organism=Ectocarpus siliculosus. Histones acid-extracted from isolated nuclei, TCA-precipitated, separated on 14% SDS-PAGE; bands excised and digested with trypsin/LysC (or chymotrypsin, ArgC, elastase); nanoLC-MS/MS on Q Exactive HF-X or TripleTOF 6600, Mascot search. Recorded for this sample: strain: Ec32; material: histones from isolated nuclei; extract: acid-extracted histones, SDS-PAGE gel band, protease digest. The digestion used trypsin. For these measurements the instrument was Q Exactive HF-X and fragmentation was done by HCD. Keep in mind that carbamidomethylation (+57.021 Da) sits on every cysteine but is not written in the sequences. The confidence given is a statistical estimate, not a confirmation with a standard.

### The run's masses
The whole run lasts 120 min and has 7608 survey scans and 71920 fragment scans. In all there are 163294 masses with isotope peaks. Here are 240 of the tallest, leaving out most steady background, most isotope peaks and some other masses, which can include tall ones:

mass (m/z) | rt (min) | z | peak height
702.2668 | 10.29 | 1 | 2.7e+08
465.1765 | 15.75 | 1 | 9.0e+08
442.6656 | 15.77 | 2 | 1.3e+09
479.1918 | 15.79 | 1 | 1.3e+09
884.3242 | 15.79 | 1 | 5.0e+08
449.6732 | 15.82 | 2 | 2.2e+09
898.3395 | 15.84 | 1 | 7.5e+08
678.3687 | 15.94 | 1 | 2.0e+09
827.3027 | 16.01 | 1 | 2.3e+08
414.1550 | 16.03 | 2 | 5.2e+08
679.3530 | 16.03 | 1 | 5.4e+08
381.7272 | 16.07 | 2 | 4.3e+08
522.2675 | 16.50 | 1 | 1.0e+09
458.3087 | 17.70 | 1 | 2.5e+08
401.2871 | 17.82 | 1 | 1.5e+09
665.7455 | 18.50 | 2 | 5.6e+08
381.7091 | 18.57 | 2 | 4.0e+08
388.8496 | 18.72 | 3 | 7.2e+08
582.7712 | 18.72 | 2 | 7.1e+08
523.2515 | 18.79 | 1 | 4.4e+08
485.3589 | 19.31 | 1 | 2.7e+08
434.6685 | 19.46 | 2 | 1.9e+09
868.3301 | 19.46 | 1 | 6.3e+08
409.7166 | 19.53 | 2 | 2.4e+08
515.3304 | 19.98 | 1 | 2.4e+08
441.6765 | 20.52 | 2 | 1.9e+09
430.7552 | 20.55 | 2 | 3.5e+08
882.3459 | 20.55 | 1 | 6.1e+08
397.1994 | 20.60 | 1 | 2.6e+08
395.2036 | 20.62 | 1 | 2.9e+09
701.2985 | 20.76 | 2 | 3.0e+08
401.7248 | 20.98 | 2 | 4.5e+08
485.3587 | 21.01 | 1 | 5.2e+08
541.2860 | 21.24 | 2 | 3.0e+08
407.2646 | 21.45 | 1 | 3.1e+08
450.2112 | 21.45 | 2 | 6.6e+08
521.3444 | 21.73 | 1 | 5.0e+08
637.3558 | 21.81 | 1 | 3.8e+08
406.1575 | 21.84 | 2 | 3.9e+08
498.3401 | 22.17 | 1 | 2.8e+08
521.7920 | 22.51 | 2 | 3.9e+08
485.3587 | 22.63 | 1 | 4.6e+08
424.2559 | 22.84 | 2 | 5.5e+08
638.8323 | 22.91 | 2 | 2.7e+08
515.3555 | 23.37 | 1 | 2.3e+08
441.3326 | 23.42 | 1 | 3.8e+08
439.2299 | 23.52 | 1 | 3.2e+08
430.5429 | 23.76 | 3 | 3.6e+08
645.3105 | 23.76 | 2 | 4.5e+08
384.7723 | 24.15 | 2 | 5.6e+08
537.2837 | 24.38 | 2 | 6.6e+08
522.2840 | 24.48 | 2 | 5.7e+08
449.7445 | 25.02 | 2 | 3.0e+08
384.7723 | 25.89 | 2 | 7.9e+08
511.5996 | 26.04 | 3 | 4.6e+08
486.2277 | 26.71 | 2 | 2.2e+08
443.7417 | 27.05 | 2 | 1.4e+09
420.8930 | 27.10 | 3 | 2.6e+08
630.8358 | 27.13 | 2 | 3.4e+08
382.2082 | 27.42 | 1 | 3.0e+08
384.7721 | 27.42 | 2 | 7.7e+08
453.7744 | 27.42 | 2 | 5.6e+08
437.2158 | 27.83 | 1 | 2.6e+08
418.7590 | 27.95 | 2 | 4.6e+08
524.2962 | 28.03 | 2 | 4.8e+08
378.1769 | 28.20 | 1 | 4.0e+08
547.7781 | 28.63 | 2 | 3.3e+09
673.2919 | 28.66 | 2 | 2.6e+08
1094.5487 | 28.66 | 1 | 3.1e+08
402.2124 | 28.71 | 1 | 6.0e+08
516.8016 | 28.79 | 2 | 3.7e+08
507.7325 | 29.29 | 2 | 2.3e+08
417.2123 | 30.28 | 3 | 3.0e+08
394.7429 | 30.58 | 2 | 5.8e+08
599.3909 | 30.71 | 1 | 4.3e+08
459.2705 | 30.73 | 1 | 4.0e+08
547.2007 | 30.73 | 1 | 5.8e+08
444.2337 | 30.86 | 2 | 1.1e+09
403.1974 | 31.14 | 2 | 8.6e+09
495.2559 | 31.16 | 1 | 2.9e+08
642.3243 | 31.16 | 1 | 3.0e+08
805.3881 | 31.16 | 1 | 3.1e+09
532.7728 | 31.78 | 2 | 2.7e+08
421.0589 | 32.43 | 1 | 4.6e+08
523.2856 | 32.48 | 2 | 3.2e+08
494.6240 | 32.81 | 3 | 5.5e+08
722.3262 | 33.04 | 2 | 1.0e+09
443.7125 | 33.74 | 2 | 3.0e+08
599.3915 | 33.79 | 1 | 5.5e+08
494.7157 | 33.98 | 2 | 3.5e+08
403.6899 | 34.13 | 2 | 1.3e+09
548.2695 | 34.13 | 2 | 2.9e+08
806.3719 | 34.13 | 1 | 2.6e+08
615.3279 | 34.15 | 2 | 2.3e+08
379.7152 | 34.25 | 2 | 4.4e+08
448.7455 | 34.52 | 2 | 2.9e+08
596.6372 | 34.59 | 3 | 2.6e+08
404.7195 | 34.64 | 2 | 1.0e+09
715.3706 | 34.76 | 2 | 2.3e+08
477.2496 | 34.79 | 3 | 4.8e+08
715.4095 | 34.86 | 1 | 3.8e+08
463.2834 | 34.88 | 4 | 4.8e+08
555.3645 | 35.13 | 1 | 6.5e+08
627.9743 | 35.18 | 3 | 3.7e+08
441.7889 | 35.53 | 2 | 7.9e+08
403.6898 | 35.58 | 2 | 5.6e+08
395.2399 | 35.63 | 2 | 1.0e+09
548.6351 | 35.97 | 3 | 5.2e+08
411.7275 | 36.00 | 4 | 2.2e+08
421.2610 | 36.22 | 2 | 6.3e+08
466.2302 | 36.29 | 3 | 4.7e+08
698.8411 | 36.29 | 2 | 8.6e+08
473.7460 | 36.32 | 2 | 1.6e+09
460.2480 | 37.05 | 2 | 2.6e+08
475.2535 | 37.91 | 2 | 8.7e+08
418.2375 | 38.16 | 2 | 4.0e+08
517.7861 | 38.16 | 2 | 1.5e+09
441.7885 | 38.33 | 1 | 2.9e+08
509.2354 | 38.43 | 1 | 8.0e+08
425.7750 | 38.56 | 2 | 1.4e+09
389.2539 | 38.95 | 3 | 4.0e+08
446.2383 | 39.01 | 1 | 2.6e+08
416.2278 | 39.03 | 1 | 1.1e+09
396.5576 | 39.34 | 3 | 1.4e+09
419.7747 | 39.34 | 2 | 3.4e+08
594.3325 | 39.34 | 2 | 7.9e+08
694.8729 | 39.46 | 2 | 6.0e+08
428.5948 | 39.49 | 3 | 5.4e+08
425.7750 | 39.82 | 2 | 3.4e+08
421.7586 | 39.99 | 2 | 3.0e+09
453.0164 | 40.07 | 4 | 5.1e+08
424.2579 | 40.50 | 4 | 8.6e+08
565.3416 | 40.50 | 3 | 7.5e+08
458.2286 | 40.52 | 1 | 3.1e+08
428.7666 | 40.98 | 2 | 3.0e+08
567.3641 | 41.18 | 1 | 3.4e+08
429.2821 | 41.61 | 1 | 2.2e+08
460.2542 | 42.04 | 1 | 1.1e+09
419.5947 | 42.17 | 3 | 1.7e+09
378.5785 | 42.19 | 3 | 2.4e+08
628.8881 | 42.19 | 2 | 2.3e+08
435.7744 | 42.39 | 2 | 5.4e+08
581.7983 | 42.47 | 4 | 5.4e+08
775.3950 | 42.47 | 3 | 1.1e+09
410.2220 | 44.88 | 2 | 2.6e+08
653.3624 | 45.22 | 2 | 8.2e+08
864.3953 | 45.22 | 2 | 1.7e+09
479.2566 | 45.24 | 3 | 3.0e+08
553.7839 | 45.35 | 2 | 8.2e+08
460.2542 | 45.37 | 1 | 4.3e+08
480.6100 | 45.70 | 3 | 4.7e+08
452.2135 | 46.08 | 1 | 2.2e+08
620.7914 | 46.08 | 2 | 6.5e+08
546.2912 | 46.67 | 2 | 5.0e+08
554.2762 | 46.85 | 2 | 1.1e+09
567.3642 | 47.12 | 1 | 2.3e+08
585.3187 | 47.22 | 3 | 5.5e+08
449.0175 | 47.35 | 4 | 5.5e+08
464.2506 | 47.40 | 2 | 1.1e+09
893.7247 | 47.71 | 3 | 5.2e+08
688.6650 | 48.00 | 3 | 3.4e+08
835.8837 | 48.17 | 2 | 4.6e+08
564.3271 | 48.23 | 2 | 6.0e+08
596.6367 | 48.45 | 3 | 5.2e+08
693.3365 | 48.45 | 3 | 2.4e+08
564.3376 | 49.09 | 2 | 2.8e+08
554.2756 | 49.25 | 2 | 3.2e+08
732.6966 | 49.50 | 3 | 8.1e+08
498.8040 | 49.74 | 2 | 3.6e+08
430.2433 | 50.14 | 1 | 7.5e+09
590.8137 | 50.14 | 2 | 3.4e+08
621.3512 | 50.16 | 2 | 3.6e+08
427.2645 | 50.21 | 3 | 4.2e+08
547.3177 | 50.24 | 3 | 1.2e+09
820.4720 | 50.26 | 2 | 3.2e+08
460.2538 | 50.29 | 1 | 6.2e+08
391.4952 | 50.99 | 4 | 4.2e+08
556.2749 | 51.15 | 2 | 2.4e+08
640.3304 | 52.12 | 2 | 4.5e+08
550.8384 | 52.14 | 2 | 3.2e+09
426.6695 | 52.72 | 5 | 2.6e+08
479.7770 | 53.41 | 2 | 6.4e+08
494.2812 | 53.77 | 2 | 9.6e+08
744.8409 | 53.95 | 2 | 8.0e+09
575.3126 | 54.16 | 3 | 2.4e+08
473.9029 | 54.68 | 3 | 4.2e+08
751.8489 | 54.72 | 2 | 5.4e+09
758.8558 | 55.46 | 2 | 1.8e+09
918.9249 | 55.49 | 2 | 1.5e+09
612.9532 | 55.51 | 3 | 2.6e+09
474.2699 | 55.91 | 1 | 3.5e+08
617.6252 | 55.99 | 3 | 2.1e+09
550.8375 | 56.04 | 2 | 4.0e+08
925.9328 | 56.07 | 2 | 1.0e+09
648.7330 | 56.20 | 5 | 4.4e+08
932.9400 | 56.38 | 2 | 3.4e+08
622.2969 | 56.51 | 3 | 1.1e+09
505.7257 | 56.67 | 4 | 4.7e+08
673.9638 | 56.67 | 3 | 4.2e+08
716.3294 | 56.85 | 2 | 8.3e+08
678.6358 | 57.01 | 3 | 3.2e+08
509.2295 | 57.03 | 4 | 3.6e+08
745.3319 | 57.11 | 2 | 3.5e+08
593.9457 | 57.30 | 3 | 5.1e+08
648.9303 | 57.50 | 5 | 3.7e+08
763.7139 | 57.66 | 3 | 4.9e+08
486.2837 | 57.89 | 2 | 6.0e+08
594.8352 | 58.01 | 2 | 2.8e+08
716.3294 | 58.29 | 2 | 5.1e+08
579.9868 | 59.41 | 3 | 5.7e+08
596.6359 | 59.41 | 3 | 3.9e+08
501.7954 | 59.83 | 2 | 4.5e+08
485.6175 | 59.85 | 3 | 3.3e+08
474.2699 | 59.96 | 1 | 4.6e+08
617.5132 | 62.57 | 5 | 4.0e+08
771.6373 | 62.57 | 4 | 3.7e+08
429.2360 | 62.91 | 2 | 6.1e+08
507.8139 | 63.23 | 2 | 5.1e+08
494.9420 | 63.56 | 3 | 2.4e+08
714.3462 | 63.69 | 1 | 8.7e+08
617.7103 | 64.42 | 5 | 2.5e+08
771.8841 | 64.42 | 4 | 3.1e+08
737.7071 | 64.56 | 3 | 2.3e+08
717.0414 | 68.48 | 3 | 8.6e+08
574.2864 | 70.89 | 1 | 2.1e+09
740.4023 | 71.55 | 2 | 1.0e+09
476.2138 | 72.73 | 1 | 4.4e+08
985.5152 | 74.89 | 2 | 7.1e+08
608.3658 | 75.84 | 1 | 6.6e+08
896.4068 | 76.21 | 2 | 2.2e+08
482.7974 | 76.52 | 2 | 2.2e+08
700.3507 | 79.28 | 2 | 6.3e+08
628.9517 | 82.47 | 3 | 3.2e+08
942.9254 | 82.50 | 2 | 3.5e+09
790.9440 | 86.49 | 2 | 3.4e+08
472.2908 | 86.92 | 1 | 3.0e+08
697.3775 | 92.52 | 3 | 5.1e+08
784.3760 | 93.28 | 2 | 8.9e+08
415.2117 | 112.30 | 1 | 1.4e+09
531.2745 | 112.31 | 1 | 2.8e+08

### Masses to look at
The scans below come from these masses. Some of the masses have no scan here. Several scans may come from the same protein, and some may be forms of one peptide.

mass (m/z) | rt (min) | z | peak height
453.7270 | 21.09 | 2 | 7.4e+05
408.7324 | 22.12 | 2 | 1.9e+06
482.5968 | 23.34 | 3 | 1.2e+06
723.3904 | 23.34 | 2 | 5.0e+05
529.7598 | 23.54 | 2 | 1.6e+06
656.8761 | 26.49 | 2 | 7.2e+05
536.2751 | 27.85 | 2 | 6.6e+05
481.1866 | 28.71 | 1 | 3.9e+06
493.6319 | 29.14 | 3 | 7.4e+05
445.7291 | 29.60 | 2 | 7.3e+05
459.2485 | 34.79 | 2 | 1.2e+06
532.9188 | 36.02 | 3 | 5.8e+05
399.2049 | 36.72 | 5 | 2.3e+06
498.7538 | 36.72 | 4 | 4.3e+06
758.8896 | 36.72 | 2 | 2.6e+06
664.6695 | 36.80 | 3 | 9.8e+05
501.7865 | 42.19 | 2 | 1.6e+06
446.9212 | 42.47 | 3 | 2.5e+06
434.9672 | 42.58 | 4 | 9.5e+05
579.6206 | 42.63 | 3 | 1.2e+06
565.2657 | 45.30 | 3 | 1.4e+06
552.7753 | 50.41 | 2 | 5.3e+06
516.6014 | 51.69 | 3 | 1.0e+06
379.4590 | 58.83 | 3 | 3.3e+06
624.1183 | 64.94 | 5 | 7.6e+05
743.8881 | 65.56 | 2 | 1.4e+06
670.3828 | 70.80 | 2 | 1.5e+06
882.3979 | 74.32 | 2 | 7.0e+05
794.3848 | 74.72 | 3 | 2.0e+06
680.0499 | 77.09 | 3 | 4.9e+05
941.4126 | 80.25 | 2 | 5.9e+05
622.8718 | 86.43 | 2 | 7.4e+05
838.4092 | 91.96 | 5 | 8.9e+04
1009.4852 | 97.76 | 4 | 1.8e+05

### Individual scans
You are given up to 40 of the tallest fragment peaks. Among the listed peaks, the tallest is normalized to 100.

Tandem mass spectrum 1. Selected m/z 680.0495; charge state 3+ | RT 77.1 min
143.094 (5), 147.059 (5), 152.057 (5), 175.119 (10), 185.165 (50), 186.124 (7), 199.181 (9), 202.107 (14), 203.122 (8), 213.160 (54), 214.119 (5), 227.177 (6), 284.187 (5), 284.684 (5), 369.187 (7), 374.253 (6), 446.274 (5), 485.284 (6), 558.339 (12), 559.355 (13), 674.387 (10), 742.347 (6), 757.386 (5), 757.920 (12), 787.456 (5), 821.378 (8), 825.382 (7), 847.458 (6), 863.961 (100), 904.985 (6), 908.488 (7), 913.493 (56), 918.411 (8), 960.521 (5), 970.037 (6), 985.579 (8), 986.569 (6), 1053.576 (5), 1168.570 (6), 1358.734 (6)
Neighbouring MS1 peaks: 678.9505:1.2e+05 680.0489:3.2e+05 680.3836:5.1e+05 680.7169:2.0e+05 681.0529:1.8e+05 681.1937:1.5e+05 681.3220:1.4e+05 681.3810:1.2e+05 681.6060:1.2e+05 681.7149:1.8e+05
Assignment: VIVPDRPFEPTIDLALSR
Assignment confidence: 0.99
Interpreted peaks:
175.119  y1
446.274  y4
559.355  y5
674.387  y6
985.579  y9
1358.734  y12
757.920  y13++
863.961  y15++
913.493  y16++
970.037  y17++
213.160  b2
1053.576  b9
904.985  y16-NH3++
185.165  a2
369.187  internal PDR

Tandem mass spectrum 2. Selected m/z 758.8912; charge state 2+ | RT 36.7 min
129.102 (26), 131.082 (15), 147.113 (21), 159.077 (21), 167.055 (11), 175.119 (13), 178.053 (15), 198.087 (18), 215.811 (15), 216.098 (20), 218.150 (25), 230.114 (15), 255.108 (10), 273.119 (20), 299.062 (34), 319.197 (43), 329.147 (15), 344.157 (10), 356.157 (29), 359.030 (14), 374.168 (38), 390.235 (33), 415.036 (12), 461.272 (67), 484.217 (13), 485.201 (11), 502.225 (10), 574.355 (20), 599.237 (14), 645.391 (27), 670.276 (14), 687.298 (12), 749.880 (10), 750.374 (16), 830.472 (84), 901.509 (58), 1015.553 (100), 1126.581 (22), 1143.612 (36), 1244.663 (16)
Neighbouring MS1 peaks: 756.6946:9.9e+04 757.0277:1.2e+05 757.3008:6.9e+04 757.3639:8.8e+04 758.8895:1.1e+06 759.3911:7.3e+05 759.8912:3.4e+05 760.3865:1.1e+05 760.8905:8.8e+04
Assignment: ASNTQNAANAIAATAK
Assignment confidence: 0.99
Interpreted peaks:
147.113  y1
218.150  y2
319.197  y3
390.235  y4
461.272  y5
574.355  y6
645.391  y7
830.472  y9
901.509  y10
1015.553  y11
1143.612  y12
1244.663  y13
159.077  b2
273.119  b3
374.168  b4
502.225  b5
687.298  b7
129.102  y1-H2O
1126.581  y12-NH3
255.108  b3-H2O
356.157  b4-H2O
484.217  b5-H2O
485.201  b5-NH3
599.237  b6-NH3
670.276  b7-NH3
131.082  a2
749.880  parent-H2O++
750.374  parent-NH3++
198.087  internal NT-H2O
216.098  internal NT
230.114  internal TQ
344.157  internal NTQ

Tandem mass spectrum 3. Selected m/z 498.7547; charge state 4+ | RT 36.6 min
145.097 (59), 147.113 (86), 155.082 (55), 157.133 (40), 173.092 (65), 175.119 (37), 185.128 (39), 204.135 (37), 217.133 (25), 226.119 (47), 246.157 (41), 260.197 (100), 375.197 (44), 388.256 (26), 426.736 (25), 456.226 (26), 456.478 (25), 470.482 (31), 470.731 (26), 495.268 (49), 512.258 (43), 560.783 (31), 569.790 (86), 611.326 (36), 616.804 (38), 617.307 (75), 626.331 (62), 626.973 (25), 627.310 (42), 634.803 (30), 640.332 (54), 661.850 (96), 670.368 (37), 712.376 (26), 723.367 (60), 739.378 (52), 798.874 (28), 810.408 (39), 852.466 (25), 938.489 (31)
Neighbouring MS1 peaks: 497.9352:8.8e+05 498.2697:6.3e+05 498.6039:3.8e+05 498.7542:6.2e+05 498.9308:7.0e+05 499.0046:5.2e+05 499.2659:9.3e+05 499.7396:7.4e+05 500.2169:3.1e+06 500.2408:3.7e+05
Assignment: LGPKDESFEHIQVHEAR
Assignment confidence: 0.99
Interpreted peaks:
175.119  y1
246.157  y2
375.197  y3
512.258  y4
611.326  y5
739.378  y6
852.466  y7
426.736  y7++
495.268  y8++
798.874  y13++
456.226  y15++++
626.973  y16+++
470.482  y16++++
640.332  b6
627.310  b11++
456.478  y15++++ isotope
470.731  y16++++ isotope

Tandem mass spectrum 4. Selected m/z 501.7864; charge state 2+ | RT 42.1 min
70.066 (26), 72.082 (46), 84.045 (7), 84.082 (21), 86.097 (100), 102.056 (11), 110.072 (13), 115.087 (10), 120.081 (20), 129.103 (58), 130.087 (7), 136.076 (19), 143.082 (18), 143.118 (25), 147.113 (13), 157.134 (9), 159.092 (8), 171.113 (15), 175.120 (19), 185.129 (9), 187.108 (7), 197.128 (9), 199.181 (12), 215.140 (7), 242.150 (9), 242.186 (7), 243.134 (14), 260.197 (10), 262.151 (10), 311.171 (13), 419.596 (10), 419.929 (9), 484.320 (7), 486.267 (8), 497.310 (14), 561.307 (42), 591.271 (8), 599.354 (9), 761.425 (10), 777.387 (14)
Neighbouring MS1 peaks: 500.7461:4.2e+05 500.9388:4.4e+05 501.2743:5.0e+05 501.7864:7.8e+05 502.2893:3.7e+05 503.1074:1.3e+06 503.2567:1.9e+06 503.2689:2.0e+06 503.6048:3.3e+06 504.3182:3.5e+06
Assignment: AAVSIPVM(+15.99)AK
Assignment confidence: 0.90
Interpreted peaks:
147.113  y1
561.307  y5
761.425  y7
143.082  b2
242.150  b3
129.103  y1-H2O
130.087  y1-NH3
497.310  y5-CH4SO
311.171  b4-H2O
115.087  a2
143.118  internal AV-CO
171.113  internal AV
187.108  internal VS
197.128  internal PV
70.066  Imm-P
72.082  Imm-V
84.082  Imm-K-NH3
86.097  Imm-L/I

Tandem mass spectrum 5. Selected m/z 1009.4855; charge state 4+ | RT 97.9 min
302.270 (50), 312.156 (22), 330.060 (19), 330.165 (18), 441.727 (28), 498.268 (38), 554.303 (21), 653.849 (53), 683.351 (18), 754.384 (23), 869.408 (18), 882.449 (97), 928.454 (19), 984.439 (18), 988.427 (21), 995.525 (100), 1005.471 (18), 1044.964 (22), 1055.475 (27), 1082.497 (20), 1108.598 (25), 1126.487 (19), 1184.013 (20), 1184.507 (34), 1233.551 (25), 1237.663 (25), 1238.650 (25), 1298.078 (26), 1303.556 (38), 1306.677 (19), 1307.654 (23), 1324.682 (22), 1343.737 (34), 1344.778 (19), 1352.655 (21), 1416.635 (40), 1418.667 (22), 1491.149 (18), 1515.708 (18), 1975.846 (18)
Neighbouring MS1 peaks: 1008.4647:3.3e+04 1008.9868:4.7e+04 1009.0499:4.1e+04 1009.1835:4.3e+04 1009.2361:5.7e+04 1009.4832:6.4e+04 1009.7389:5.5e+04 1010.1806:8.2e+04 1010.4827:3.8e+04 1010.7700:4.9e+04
Assignment: IGHFVEAQILESIEVDYIDESEVLTM(+15.99)ADEDNHINK selected as M+3
Assignment confidence: 0.99
Interpreted peaks:
869.408  y7
984.439  y8
1055.475  y9
1303.556  y11
1416.635  y12
1515.708  y13
1975.846  y17
988.427  y17++
1044.964  y18++
1126.487  y19++
1184.013  y20++
1233.551  y21++
1298.078  y22++
554.303  b5
683.351  b6
754.384  b7
882.449  b8
441.727  b8++
995.525  b9
498.268  b9++
1108.598  b10
1237.663  b11
1324.682  b12
1184.507  y10-H2O
1306.677  b12-H2O
1307.654  b12-NH3
653.849  b12-H2O++
312.156  internal LES-H2O
330.165  internal LES

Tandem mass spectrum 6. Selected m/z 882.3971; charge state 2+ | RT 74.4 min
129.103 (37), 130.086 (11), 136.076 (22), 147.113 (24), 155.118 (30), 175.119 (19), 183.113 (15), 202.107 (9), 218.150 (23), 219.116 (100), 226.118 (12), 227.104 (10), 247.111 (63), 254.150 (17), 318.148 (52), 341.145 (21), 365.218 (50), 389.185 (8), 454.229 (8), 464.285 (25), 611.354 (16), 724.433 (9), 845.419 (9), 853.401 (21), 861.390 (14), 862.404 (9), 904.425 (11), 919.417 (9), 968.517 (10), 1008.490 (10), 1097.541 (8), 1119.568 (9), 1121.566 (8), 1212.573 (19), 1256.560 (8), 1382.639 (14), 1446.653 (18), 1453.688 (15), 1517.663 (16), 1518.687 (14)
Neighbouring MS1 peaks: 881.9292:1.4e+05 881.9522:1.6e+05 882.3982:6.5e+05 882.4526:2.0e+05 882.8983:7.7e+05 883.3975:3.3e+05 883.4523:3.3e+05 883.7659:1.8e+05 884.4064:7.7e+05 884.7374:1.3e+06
Assignment: M(+15.99)VASM(+15.99)DEDELFVFAK
Assignment confidence: 0.99
Interpreted peaks:
147.113  y1
218.150  y2
365.218  y3
464.285  y4
611.354  y5
724.433  y6
968.517  y8
1097.541  y9
1212.573  y10
1446.653  y12
1517.663  y13
247.111  b2
318.148  b3
129.103  y1-H2O
130.086  y1-NH3
1382.639  y12-CH4SO
1453.688  y13-CH4SO
183.113  b2-CH4SO
254.150  b3-CH4SO
219.116  a2

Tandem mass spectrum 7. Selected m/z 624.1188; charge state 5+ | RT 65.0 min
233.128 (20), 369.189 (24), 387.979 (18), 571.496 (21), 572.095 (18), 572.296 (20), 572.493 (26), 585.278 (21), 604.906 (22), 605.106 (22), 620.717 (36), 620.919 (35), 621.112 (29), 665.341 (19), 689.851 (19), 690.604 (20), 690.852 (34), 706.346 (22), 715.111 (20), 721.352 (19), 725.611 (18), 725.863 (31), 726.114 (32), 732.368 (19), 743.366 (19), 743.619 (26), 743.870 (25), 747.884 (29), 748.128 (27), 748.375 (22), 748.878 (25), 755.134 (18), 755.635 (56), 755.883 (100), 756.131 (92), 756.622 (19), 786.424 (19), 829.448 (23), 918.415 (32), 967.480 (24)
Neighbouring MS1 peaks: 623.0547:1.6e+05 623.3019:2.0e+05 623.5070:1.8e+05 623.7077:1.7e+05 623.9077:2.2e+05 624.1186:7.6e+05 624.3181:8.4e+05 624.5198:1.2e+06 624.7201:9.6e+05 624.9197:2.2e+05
Assignment: no confident match

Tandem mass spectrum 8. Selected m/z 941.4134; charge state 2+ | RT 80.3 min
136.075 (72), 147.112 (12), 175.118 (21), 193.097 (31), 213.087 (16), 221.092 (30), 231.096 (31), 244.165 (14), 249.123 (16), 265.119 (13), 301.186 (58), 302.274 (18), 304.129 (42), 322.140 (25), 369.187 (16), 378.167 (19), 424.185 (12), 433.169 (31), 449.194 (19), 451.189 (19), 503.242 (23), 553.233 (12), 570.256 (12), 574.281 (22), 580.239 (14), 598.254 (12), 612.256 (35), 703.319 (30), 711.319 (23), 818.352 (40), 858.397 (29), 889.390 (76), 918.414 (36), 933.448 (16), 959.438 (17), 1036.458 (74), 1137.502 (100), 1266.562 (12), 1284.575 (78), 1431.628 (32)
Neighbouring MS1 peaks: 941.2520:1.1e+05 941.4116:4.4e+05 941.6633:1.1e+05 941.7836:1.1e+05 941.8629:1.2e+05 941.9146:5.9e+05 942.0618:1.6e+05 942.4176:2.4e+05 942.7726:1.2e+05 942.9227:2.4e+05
Assignment: GYTEFFTFADEASDGPK
Assignment confidence: 0.99
Interpreted peaks:
147.112  y1
244.165  y2
301.186  y3
503.242  y5
574.281  y6
703.319  y7
818.352  y8
889.390  y9
1036.458  y10
1137.502  y11
1284.575  y12
1431.628  y13
221.092  b2
322.140  b3
451.189  b4
598.254  b5
1266.562  y12-H2O
304.129  b3-H2O
433.169  b4-H2O
580.239  b5-H2O
193.097  a2
570.256  a5
213.087  internal TE-H2O
231.096  internal TE
249.123  internal FT
265.119  internal YT
378.167  internal TEF
424.185  internal EFF
136.075  Imm-Y

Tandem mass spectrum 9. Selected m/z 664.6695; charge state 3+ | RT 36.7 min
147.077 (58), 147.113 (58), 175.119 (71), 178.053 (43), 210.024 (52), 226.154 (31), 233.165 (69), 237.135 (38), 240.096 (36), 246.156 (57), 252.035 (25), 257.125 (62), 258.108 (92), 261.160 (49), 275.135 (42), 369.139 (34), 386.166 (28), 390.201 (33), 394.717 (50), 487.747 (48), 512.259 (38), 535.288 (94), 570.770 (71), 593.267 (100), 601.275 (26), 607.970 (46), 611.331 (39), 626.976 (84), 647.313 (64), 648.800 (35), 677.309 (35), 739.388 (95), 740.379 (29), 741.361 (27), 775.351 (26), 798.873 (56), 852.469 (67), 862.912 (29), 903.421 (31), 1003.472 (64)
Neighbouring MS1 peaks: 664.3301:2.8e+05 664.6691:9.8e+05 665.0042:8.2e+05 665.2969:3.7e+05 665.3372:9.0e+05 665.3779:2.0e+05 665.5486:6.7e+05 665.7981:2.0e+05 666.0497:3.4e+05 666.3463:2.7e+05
The same neutral mass as scan 3, in a different charge state and at about the same time. Shared peaks include scan 3's y1, y2, y4, y5, y6, y7, y13++ and y16+++.
Assignment: LGPKDESFEHIQVHEAR
Assignment confidence: 0.99
Interpreted peaks:
175.119  y1
246.156  y2
512.259  y4
611.331  y5
739.388  y6
852.469  y7
741.361  y12++
798.873  y13++
862.912  y14++
607.970  y15+++
626.976  y16+++
1003.472  b9
570.770  b10++

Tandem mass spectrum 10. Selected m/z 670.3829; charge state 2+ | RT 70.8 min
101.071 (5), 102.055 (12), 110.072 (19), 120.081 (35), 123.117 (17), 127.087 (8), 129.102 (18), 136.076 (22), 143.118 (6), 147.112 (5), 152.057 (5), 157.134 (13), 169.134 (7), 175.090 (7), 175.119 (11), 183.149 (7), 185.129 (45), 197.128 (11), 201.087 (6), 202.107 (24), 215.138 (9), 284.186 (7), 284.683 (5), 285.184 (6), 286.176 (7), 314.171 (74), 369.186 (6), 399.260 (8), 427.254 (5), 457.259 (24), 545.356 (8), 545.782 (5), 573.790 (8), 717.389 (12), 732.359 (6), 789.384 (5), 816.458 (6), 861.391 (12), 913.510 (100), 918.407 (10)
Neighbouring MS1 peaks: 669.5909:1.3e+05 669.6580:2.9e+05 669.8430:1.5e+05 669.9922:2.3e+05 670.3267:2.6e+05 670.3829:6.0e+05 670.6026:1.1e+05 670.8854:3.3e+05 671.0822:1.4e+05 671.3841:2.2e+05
Assignment: unknown

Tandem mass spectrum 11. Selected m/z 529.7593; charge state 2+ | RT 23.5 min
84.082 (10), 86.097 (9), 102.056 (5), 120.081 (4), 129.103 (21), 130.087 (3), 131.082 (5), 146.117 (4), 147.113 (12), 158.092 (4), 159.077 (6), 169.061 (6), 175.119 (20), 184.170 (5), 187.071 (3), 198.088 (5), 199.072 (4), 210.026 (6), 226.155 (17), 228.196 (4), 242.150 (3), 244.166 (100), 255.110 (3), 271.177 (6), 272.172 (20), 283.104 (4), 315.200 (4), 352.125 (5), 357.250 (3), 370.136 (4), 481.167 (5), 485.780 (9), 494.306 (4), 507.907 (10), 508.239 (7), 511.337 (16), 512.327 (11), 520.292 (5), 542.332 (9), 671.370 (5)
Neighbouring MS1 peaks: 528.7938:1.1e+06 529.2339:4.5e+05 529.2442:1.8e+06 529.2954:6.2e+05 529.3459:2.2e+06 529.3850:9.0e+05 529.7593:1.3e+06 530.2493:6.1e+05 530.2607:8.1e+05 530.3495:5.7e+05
Assignment: EGGGSEGQIPK
Assignment confidence: 0.99
Interpreted peaks:
147.113  y1
244.166  y2
357.250  y3
542.332  y5
671.370  y6
187.071  b2
129.103  y1-H2O
130.087  y1-NH3
226.155  y2-H2O
169.061  b2-H2O
283.104  b4-H2O
370.136  b5-H2O
102.056  a1
159.077  a2
242.150  internal QI
84.082  Imm-K-NH3
86.097  Imm-L/I

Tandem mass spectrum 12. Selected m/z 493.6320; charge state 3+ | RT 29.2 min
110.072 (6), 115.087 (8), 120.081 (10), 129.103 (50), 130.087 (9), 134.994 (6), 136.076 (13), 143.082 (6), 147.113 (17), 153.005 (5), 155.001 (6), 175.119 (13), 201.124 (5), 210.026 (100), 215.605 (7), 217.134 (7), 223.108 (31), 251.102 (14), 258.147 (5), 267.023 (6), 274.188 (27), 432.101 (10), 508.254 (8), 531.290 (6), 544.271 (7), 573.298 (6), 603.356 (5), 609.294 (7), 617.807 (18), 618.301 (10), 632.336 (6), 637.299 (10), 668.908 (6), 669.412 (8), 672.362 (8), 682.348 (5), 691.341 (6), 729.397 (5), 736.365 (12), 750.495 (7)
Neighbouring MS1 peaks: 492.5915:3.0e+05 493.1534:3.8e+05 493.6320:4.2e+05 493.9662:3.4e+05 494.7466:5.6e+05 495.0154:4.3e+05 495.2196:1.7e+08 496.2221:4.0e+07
Assignment: AALLRPKPTAADVR
Assignment confidence: 0.90
Interpreted peaks:
175.119  y1
274.188  y2
531.290  y5
632.336  y6
729.397  y7
668.908  y12++
143.082  b2
750.495  b7
603.356  b12++
115.087  a2
669.412  y12++ isotope

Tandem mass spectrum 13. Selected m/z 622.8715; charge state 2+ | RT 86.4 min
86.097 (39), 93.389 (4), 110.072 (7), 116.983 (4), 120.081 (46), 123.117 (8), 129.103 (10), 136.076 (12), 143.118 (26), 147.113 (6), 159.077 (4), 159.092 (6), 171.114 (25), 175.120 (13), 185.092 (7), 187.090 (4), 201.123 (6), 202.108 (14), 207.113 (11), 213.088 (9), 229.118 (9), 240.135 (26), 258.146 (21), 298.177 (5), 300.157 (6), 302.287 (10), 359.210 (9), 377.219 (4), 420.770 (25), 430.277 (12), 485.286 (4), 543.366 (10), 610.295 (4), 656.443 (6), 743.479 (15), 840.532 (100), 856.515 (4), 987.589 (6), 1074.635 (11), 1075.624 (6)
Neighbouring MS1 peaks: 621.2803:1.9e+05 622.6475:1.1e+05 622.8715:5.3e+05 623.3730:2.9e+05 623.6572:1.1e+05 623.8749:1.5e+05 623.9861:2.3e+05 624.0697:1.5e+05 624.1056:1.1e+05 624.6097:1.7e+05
Assignment: GLSFPSILGVVR
Assignment confidence: 0.99
Interpreted peaks:
175.120  y1
430.277  y4
543.366  y5
656.443  y6
743.479  y7
840.532  y8
420.770  y8++
1074.635  y10
171.114  b2
258.146  b3
240.135  b3-H2O
143.118  a2
185.092  internal PS
201.123  internal LS
298.177  internal PSI
86.097  Imm-L/I
120.081  Imm-F

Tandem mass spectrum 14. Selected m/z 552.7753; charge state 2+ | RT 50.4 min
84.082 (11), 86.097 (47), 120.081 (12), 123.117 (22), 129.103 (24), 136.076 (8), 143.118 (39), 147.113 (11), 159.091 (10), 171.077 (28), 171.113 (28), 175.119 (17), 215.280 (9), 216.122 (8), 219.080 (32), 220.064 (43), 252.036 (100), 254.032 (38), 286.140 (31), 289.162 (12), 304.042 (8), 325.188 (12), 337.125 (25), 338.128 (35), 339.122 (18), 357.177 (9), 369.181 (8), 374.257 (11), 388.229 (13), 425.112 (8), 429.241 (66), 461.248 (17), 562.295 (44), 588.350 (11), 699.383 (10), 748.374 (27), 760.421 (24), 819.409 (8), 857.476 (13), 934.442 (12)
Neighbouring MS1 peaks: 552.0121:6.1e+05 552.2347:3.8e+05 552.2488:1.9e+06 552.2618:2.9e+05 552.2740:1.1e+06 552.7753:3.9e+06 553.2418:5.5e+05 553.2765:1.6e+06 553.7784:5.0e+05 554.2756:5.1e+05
Assignment: GLDAWTSAAGR
Assignment confidence: 0.99
Interpreted peaks:
175.119  y1
461.248  y5
562.295  y6
748.374  y7
819.409  y8
934.442  y9
171.113  b2
286.140  b3
357.177  b4
143.118  a2
86.097  Imm-L/I
159.091  Imm-W

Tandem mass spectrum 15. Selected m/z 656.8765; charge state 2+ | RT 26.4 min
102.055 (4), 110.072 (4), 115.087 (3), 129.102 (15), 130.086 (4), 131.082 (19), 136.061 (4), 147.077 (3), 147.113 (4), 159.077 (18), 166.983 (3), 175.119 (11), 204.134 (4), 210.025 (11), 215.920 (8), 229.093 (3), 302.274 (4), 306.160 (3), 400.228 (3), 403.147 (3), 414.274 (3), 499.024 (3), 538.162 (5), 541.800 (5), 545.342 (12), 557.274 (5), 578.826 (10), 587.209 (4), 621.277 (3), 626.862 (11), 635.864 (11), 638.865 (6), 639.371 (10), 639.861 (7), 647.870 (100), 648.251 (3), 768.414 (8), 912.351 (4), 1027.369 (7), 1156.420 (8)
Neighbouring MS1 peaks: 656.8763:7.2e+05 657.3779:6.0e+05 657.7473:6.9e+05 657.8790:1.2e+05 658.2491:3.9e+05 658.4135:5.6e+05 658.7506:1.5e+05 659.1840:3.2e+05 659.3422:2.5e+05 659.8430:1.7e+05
Assignment: no peptide assigned

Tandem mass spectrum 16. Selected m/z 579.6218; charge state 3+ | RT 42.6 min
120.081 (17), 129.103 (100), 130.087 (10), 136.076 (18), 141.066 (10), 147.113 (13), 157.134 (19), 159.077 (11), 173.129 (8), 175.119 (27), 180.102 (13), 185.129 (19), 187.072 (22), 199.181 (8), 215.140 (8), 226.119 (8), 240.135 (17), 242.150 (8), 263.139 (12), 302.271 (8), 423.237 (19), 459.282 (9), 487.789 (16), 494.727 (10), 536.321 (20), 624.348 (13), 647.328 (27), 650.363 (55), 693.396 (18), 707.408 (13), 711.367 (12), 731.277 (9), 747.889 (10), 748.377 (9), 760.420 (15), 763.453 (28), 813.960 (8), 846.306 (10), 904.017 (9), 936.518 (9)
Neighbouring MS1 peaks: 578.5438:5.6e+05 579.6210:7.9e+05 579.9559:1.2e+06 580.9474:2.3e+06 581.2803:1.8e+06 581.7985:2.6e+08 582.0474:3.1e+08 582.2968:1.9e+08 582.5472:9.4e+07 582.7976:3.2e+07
Assignment: ADEKGDDDKLNLTFR
Assignment confidence: 0.99
Interpreted peaks:
175.119  y1
423.237  y3
536.321  y4
650.363  y5
763.453  y6
647.328  y11++
711.367  y12++
187.072  b2
731.277  b7
846.306  b8
159.077  a2
120.081  Imm-F

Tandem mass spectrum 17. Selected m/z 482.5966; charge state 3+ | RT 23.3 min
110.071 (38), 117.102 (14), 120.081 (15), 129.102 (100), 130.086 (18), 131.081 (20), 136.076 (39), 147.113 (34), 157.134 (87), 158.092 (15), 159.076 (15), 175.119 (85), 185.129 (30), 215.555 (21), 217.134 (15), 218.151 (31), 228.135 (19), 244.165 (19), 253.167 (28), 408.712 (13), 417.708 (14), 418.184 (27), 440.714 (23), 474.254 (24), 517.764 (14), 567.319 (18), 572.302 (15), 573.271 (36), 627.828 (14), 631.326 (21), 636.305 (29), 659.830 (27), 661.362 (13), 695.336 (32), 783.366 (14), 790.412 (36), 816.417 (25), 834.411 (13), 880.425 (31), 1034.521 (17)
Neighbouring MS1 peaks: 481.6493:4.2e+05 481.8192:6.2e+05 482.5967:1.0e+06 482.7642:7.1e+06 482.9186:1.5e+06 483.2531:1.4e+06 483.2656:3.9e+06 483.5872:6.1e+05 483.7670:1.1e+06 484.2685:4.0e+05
Assignment: AIVQATTHYKDAK
Assignment confidence: 0.90
Interpreted peaks:
147.113  y1
218.151  y2
1034.521  y9
517.764  y9++
631.326  y11++
185.129  b2
129.102  y1-H2O
130.086  y1-NH3
567.319  b6-NH3
157.134  a2
110.071  Imm-H
136.076  Imm-Y

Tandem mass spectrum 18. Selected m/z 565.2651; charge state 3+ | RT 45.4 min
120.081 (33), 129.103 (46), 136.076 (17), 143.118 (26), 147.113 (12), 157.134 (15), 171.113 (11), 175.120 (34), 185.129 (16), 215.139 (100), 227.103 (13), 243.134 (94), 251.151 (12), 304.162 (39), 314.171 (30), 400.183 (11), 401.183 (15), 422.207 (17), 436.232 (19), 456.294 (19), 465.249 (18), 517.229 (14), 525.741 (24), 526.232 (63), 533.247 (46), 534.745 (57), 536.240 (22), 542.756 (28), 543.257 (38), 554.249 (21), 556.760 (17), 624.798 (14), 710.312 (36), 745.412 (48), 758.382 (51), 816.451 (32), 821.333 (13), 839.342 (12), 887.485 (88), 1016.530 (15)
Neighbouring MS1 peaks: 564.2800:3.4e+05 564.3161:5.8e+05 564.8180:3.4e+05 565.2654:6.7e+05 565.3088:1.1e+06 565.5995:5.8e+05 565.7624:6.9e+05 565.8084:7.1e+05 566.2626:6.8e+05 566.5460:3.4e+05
Assignment: KGPVFDGGPEGSFDER
Assignment confidence: 0.90
Interpreted peaks:
175.120  y1
304.162  y2
710.312  y6
758.382  b8
401.183  y3-H2O
821.333  y7-H2O
120.081  Imm-F

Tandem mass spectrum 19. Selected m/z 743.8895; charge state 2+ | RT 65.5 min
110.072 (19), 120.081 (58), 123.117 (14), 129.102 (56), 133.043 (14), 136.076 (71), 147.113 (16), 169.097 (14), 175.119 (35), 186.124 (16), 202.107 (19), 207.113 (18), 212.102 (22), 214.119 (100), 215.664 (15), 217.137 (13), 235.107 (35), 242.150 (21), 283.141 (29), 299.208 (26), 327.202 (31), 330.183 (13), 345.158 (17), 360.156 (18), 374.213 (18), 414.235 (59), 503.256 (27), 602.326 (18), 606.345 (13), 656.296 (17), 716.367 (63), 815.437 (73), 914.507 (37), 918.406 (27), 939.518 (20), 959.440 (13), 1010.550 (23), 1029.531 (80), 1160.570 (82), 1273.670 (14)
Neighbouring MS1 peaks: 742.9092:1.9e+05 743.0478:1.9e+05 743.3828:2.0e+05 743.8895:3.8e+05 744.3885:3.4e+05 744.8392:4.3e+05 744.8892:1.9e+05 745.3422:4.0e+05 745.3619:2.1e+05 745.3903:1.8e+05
Assignment: GGVIMDVVNVEQAR
Assignment confidence: 0.99
Interpreted peaks:
175.119  y1
374.213  y3
503.256  y4
602.326  y5
716.367  y6
815.437  y7
914.507  y8
1029.531  y9
1160.570  y10
214.119  b3
327.202  b4
186.124  a3
299.208  a4
360.156  internal IMD

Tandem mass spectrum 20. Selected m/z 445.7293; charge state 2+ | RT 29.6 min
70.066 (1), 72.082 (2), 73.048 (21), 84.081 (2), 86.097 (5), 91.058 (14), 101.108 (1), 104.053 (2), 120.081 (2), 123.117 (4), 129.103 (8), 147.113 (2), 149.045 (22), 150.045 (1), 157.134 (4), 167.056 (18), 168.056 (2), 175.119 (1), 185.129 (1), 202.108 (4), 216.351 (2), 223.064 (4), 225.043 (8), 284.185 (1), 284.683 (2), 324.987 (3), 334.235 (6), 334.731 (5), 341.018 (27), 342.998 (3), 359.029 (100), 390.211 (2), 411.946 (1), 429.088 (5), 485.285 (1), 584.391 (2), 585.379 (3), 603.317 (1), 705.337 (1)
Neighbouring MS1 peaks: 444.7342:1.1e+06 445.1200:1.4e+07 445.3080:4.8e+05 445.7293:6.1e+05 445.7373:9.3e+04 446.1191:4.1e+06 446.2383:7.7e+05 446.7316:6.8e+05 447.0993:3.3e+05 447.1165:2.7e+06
Assignment: GVMNVGTGR
Assignment confidence: 0.90
Interpreted peaks:
175.119  y1
390.211  y4
603.317  y6
129.103  a2
72.082  Imm-V
104.053  Imm-M

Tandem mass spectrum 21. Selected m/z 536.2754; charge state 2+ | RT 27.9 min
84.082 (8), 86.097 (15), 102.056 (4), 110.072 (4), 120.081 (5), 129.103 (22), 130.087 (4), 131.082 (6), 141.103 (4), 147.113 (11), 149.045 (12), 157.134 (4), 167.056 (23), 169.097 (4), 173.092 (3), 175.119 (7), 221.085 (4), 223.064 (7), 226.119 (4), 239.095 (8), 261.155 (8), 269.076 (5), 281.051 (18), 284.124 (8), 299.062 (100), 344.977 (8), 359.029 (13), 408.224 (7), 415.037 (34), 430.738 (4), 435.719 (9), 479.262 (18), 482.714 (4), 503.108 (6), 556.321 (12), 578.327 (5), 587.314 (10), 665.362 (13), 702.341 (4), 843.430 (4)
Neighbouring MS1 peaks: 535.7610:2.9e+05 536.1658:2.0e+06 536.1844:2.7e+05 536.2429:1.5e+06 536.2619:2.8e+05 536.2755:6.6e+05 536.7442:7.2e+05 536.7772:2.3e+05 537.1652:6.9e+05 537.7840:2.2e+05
Assignment: LDGTEPVANR
Assignment confidence: 0.90
Interpreted peaks:
175.119  y1
556.321  y5
843.430  y8
86.097  Imm-L/I
102.056  Imm-E

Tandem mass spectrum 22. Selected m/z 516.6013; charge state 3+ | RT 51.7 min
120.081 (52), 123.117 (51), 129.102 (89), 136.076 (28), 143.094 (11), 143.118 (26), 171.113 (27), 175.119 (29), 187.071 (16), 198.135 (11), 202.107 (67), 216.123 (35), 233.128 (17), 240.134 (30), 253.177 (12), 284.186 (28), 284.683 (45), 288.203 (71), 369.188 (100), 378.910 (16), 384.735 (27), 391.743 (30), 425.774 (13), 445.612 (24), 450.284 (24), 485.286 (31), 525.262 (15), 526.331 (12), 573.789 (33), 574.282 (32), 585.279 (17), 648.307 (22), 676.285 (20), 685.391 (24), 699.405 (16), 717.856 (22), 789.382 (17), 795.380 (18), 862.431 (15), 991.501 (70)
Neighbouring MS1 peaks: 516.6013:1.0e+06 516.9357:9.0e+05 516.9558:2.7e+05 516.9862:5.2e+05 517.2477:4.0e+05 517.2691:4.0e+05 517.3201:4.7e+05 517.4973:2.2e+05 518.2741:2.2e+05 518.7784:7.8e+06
Assignment: LGEEKPVFMNDIR
Assignment confidence: 0.99
Interpreted peaks:
175.119  y1
288.203  y2
648.307  y5
795.380  y6
991.501  y8
717.856  y12++
171.113  b2
143.118  a2
120.081  Imm-F

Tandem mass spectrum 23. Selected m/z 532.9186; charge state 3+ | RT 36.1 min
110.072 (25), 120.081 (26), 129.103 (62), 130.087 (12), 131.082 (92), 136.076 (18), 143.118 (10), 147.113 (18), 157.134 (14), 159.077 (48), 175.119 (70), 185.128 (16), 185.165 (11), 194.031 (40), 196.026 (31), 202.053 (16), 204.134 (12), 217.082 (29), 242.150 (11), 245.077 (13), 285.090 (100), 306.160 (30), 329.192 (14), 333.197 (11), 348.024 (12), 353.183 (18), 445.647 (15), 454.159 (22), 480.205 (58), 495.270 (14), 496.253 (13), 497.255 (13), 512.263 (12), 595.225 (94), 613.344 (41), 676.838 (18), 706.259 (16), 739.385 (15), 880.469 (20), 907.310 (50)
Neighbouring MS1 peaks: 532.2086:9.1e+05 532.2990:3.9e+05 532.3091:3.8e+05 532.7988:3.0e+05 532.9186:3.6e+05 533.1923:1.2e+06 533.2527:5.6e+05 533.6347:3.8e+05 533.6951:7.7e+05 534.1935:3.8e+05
Against scan 9, the neutral mass is about 395.25 Da lighter. Shared peaks include that scan's y1, y4 and y6.
Assignment: DESFEHIQVHEAR
Assignment confidence: 0.90
Interpreted peaks:
175.119  y1
512.263  y4
739.385  y6
495.270  y8++
676.838  y11++
245.077  b2
217.082  a2
110.072  Imm-H
120.081  Imm-F

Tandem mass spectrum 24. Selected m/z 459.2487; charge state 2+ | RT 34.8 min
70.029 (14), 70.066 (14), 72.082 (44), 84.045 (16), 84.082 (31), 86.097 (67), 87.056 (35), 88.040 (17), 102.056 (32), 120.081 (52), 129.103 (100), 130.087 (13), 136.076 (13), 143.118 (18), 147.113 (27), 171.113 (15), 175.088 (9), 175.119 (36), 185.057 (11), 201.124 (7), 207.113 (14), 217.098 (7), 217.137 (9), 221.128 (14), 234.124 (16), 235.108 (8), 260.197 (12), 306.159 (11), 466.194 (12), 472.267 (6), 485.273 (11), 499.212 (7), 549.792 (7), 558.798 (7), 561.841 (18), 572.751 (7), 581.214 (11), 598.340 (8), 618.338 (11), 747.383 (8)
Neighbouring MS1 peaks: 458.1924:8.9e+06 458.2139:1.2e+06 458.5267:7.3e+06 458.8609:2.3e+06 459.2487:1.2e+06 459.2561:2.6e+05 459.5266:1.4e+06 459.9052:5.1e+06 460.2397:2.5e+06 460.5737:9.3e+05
Assignment: VAEGAAMLR
Assignment confidence: 0.90
Interpreted peaks:
175.119  y1
618.338  y6
747.383  y7
171.113  b2
472.267  y4-H2O
143.118  a2
72.082  Imm-V
84.045  Imm-E-H2O
86.097  Imm-L/I
102.056  Imm-E

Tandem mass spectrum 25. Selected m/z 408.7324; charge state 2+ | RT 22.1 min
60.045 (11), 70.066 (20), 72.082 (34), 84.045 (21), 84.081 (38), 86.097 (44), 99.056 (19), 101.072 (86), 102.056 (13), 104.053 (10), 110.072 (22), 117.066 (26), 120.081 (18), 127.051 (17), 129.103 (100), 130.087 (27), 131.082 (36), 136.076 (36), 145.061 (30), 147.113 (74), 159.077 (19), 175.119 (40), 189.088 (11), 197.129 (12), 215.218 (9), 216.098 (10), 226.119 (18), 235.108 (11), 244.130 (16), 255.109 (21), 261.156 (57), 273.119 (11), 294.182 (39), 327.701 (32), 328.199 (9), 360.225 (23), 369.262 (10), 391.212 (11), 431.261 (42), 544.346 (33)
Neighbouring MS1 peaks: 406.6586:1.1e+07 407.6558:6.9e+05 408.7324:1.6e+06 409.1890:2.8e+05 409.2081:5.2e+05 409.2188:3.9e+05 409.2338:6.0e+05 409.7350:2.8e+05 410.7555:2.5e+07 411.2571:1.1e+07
Assignment: GSQLAVNK
Assignment confidence: 0.99
Interpreted peaks:
147.113  y1
261.156  y2
360.225  y3
431.261  y4
544.346  y5
145.061  b2
273.119  b3
129.103  y1-H2O
130.087  y1-NH3
244.130  y2-NH3
127.051  b2-H2O
255.109  b3-H2O
117.066  a2
216.098  internal SQ
60.045  Imm-S
72.082  Imm-V
84.045  Imm-Q-NH3
84.081  Imm-K-NH3
86.097  Imm-L/I
101.072  Imm-Q

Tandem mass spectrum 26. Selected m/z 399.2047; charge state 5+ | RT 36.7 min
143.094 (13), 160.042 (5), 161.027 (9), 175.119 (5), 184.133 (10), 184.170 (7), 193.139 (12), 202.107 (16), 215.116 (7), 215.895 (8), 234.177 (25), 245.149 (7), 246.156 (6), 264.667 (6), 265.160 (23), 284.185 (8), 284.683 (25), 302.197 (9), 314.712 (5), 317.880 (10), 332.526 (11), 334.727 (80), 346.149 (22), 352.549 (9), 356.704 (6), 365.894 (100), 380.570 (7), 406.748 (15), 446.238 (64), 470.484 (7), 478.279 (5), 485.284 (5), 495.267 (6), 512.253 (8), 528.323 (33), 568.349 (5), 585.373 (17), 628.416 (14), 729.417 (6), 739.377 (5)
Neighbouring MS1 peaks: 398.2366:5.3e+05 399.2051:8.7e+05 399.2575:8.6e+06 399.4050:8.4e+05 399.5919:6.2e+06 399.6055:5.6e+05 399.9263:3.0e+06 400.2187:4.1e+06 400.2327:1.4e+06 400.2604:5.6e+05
Same neutral mass as scan 9, in a different charge state and at about the same time. The peaks in common include that scan's y1, y2, y4 and y6.
Assignment: LGPKDESFEHIQVHEAR
Assignment confidence: 0.90
Interpreted peaks:
175.119  y1
246.156  y2
512.253  y4
739.377  y6
495.267  y8++

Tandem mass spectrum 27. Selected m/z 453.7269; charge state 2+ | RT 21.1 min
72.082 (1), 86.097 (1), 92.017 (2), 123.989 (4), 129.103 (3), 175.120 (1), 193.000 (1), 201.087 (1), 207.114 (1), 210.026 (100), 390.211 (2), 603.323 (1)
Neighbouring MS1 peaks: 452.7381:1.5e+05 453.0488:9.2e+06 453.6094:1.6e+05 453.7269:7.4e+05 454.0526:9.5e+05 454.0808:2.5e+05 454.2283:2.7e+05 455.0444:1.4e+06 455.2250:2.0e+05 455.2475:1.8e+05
Relative to scan 20, the neutral mass is about 16.00 Da heavier. The peaks in common include that scan's y1, y4 and y6.
Assignment: GVM(+15.99)NVGTGR
Assignment confidence: 0.90
Interpreted peaks:
175.120  y1
390.211  y4
603.323  y6
129.103  a2
72.082  Imm-V

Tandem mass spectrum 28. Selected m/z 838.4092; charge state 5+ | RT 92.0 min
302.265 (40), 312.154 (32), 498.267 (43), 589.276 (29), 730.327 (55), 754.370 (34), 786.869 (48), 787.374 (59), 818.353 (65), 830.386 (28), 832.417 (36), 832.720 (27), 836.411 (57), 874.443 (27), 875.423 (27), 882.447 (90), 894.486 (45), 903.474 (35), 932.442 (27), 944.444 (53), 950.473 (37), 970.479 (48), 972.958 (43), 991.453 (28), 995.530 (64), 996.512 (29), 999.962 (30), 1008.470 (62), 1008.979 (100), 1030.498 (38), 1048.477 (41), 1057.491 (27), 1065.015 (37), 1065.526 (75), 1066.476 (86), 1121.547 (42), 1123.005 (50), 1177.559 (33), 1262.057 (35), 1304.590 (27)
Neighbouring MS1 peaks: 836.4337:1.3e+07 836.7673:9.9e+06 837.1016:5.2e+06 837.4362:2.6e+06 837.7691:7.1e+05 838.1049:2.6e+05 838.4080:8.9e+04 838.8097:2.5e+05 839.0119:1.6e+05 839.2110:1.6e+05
Assignment: IGHFVEAQILESIEVDYIDESEVLTM(+15.99)ADEDNHINKR
Assignment confidence: 0.90
Interpreted peaks:
730.327  y12++
786.869  y13++
836.411  y14++
944.444  y16++
1008.979  y17++
1066.476  y18++
1123.005  y19++
1262.057  y21++
882.447  b8
995.530  b9
498.267  b9++
1008.470  y8-NH3
999.962  y17-H2O++
1057.491  y18-H2O++
787.374  y13++ isotope

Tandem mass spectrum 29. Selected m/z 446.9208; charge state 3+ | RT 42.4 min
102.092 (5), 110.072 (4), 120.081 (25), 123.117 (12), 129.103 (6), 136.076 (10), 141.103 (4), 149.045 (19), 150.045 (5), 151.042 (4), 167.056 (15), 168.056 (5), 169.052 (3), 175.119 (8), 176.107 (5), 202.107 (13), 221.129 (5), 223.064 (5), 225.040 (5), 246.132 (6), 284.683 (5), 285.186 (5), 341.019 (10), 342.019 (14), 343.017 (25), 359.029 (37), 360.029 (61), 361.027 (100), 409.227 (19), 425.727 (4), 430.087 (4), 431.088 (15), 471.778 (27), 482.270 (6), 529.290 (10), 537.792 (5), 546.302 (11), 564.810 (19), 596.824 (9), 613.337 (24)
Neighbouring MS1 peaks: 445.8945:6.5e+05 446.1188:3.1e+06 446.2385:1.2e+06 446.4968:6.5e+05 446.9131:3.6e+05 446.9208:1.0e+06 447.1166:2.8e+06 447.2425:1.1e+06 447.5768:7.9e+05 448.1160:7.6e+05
Assignment: IPADIRVDGGVAR
Assignment confidence: 0.90
Interpreted peaks:
175.119  y1
471.778  y9++
529.290  y10++
564.810  y11++
613.337  y12++
409.227  y12+++

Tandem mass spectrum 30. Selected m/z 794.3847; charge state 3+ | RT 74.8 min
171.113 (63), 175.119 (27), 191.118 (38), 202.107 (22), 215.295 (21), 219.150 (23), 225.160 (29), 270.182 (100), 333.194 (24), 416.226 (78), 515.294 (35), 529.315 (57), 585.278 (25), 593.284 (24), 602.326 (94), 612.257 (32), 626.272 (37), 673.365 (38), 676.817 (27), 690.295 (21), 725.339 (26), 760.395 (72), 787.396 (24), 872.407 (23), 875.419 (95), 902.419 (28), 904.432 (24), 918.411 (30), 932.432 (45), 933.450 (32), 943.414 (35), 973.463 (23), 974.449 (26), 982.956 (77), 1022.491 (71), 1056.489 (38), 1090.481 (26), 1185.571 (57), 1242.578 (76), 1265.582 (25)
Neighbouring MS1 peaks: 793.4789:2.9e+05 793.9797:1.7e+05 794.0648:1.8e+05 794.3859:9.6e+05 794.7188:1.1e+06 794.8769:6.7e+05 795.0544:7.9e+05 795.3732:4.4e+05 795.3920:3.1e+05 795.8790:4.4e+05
Assignment: GLVFPTDKEEGWFDSASVGSPR
Assignment confidence: 0.98
Interpreted peaks:
175.119  y1
416.226  y4
515.294  y5
602.326  y6
673.365  y7
760.395  y8
875.419  y9
1022.491  y10
1265.582  y12
982.956  y18++
1056.489  y19++
171.113  b2
270.182  b3

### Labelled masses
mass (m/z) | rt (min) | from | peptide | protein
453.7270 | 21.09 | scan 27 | GVM(+15.99)NVGTGR | Lipoprotein (D8LI59)
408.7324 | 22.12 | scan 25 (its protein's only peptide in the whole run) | GSQLAVNK | At2g23090-like zinc-binding domain-containing protein (D7FU30) (rests on one peptide)
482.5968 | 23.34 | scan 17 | AIVQATTHYKDAK | pyridoxal 5'-phosphate synthase (glutamine hydrolyzing) (D7FP46)
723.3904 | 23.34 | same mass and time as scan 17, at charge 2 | AIVQATTHYKDAK | pyridoxal 5'-phosphate synthase (glutamine hydrolyzing) (D7FP46)
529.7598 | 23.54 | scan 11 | EGGGSEGQIPK | pyridoxal 5'-phosphate synthase (glutamine hydrolyzing) (D7FP46)
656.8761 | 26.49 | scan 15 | unassigned | -
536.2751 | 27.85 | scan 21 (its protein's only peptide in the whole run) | LDGTEPVANR | Glcerophosphoryl diester phosphodiesterase (D8LEM7) (rests on one peptide)
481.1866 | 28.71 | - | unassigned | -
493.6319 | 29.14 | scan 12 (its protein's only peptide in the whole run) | AALLRPKPTAADVR | microtubule-severing ATPase (D7FJW4) (rests on one peptide)
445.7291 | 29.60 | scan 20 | GVMNVGTGR | Lipoprotein (D8LI59)
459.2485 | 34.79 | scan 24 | VAEGAAMLR | pyridoxal 5'-phosphate synthase (glutamine hydrolyzing) (D7FP46)
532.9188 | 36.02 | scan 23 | DESFEHIQVHEAR | Phosphatidylinositol-4-phosphate 5-kinase its3 (D7FGS6)
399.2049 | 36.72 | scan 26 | LGPKDESFEHIQVHEAR | Phosphatidylinositol-4-phosphate 5-kinase its3 (D7FGS6)
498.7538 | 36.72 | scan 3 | LGPKDESFEHIQVHEAR | Phosphatidylinositol-4-phosphate 5-kinase its3 (D7FGS6)
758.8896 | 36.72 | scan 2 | ASNTQNAANAIAATAK | Sarcosine-dimethylglycine methyltransferase (D8LII1)
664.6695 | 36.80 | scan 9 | LGPKDESFEHIQVHEAR | Phosphatidylinositol-4-phosphate 5-kinase its3 (D7FGS6)
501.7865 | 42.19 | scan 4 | AAVSIPVM(+15.99)AK | pyridoxal 5'-phosphate synthase (glutamine hydrolyzing) (D7FP46)
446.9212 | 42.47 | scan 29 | IPADIRVDGGVAR | pyridoxal 5'-phosphate synthase (glutamine hydrolyzing) (D7FP46)
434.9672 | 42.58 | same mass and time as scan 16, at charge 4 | ADEKGDDDKLNLTFR | Phosphatidylinositol-4-phosphate 5-kinase its3 (D7FGS6)
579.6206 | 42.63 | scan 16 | ADEKGDDDKLNLTFR | Phosphatidylinositol-4-phosphate 5-kinase its3 (D7FGS6)
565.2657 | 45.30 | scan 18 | KGPVFDGGPEGSFDER | Lipoprotein (D8LI59)
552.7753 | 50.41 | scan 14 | GLDAWTSAAGR | Sarcosine-dimethylglycine methyltransferase (D8LII1)
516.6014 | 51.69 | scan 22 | LGEEKPVFMNDIR | Phosphatidylinositol-4-phosphate 5-kinase its3 (D7FGS6)
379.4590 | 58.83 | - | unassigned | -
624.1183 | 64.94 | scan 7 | unassigned | -
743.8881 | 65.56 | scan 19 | GGVIMDVVNVEQAR | pyridoxal 5'-phosphate synthase (glutamine hydrolyzing) (D7FP46)
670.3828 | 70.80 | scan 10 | unassigned | -
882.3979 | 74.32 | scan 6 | M(+15.99)VASM(+15.99)DEDELFVFAK | pyridoxal 5'-phosphate synthase (glutamine hydrolyzing) (D7FP46)
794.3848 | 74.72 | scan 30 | GLVFPTDKEEGWFDSASVGSPR | Lipoprotein (D8LI59)
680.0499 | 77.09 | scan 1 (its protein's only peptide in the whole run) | VIVPDRPFEPTIDLALSR | SGF29 C-terminal domain-containing protein (D7FGV9) (rests on one peptide)
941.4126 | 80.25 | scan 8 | GYTEFFTFADEASDGPK | Phosphatidylinositol-4-phosphate 5-kinase its3 (D7FGS6)
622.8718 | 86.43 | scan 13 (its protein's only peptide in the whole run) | GLSFPSILGVVR | Tubby C-terminal domain-containing protein (D7G017) (rests on one peptide)
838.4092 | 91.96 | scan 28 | IGHFVEAQILESIEVDYIDESEVLTM(+15.99)ADEDNHINKR | pyridoxal 5'-phosphate synthase (glutamine hydrolyzing) (D7FP46)
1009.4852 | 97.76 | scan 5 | IGHFVEAQILESIEVDYIDESEVLTM(+15.99)ADEDNHINK selected as M+3 | pyridoxal 5'-phosphate synthase (glutamine hydrolyzing) (D7FP46)

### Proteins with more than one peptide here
- Scans 2 and 14: 2 peptides of Sarcosine-dimethylglycine methyltransferase (Esi_0022_0125, D8LII1). These scans cover residues 285-295 and 311-326 of its 691 residues.
- Scans 3, 8, 9, 16, 22, 23 and 26: 5 peptides of Phosphatidylinositol-4-phosphate 5-kinase its3 (Esi_0101_0065, D7FGS6). These scans cover residues 34-63, 79-93 and 349-365 of its 481 residues.
- Scans 4, 5, 6, 11, 17, 19, 24, 28 and 29: 9 peptides of pyridoxal 5'-phosphate synthase (glutamine hydrolyzing) (Esi_0185_0038, D7FP46). These scans cover residues 13-26, 42-54, 66-75, 78-113, 133-141, 167-181, 244-256 and 286-296 of its 315 residues.
- Scans 18, 20, 27 and 30: 3 peptides of Lipoprotein (Esi_0202_0039, D8LI59). These scans cover residues 89-110, 139-147 and 327-342 of its 464 residues.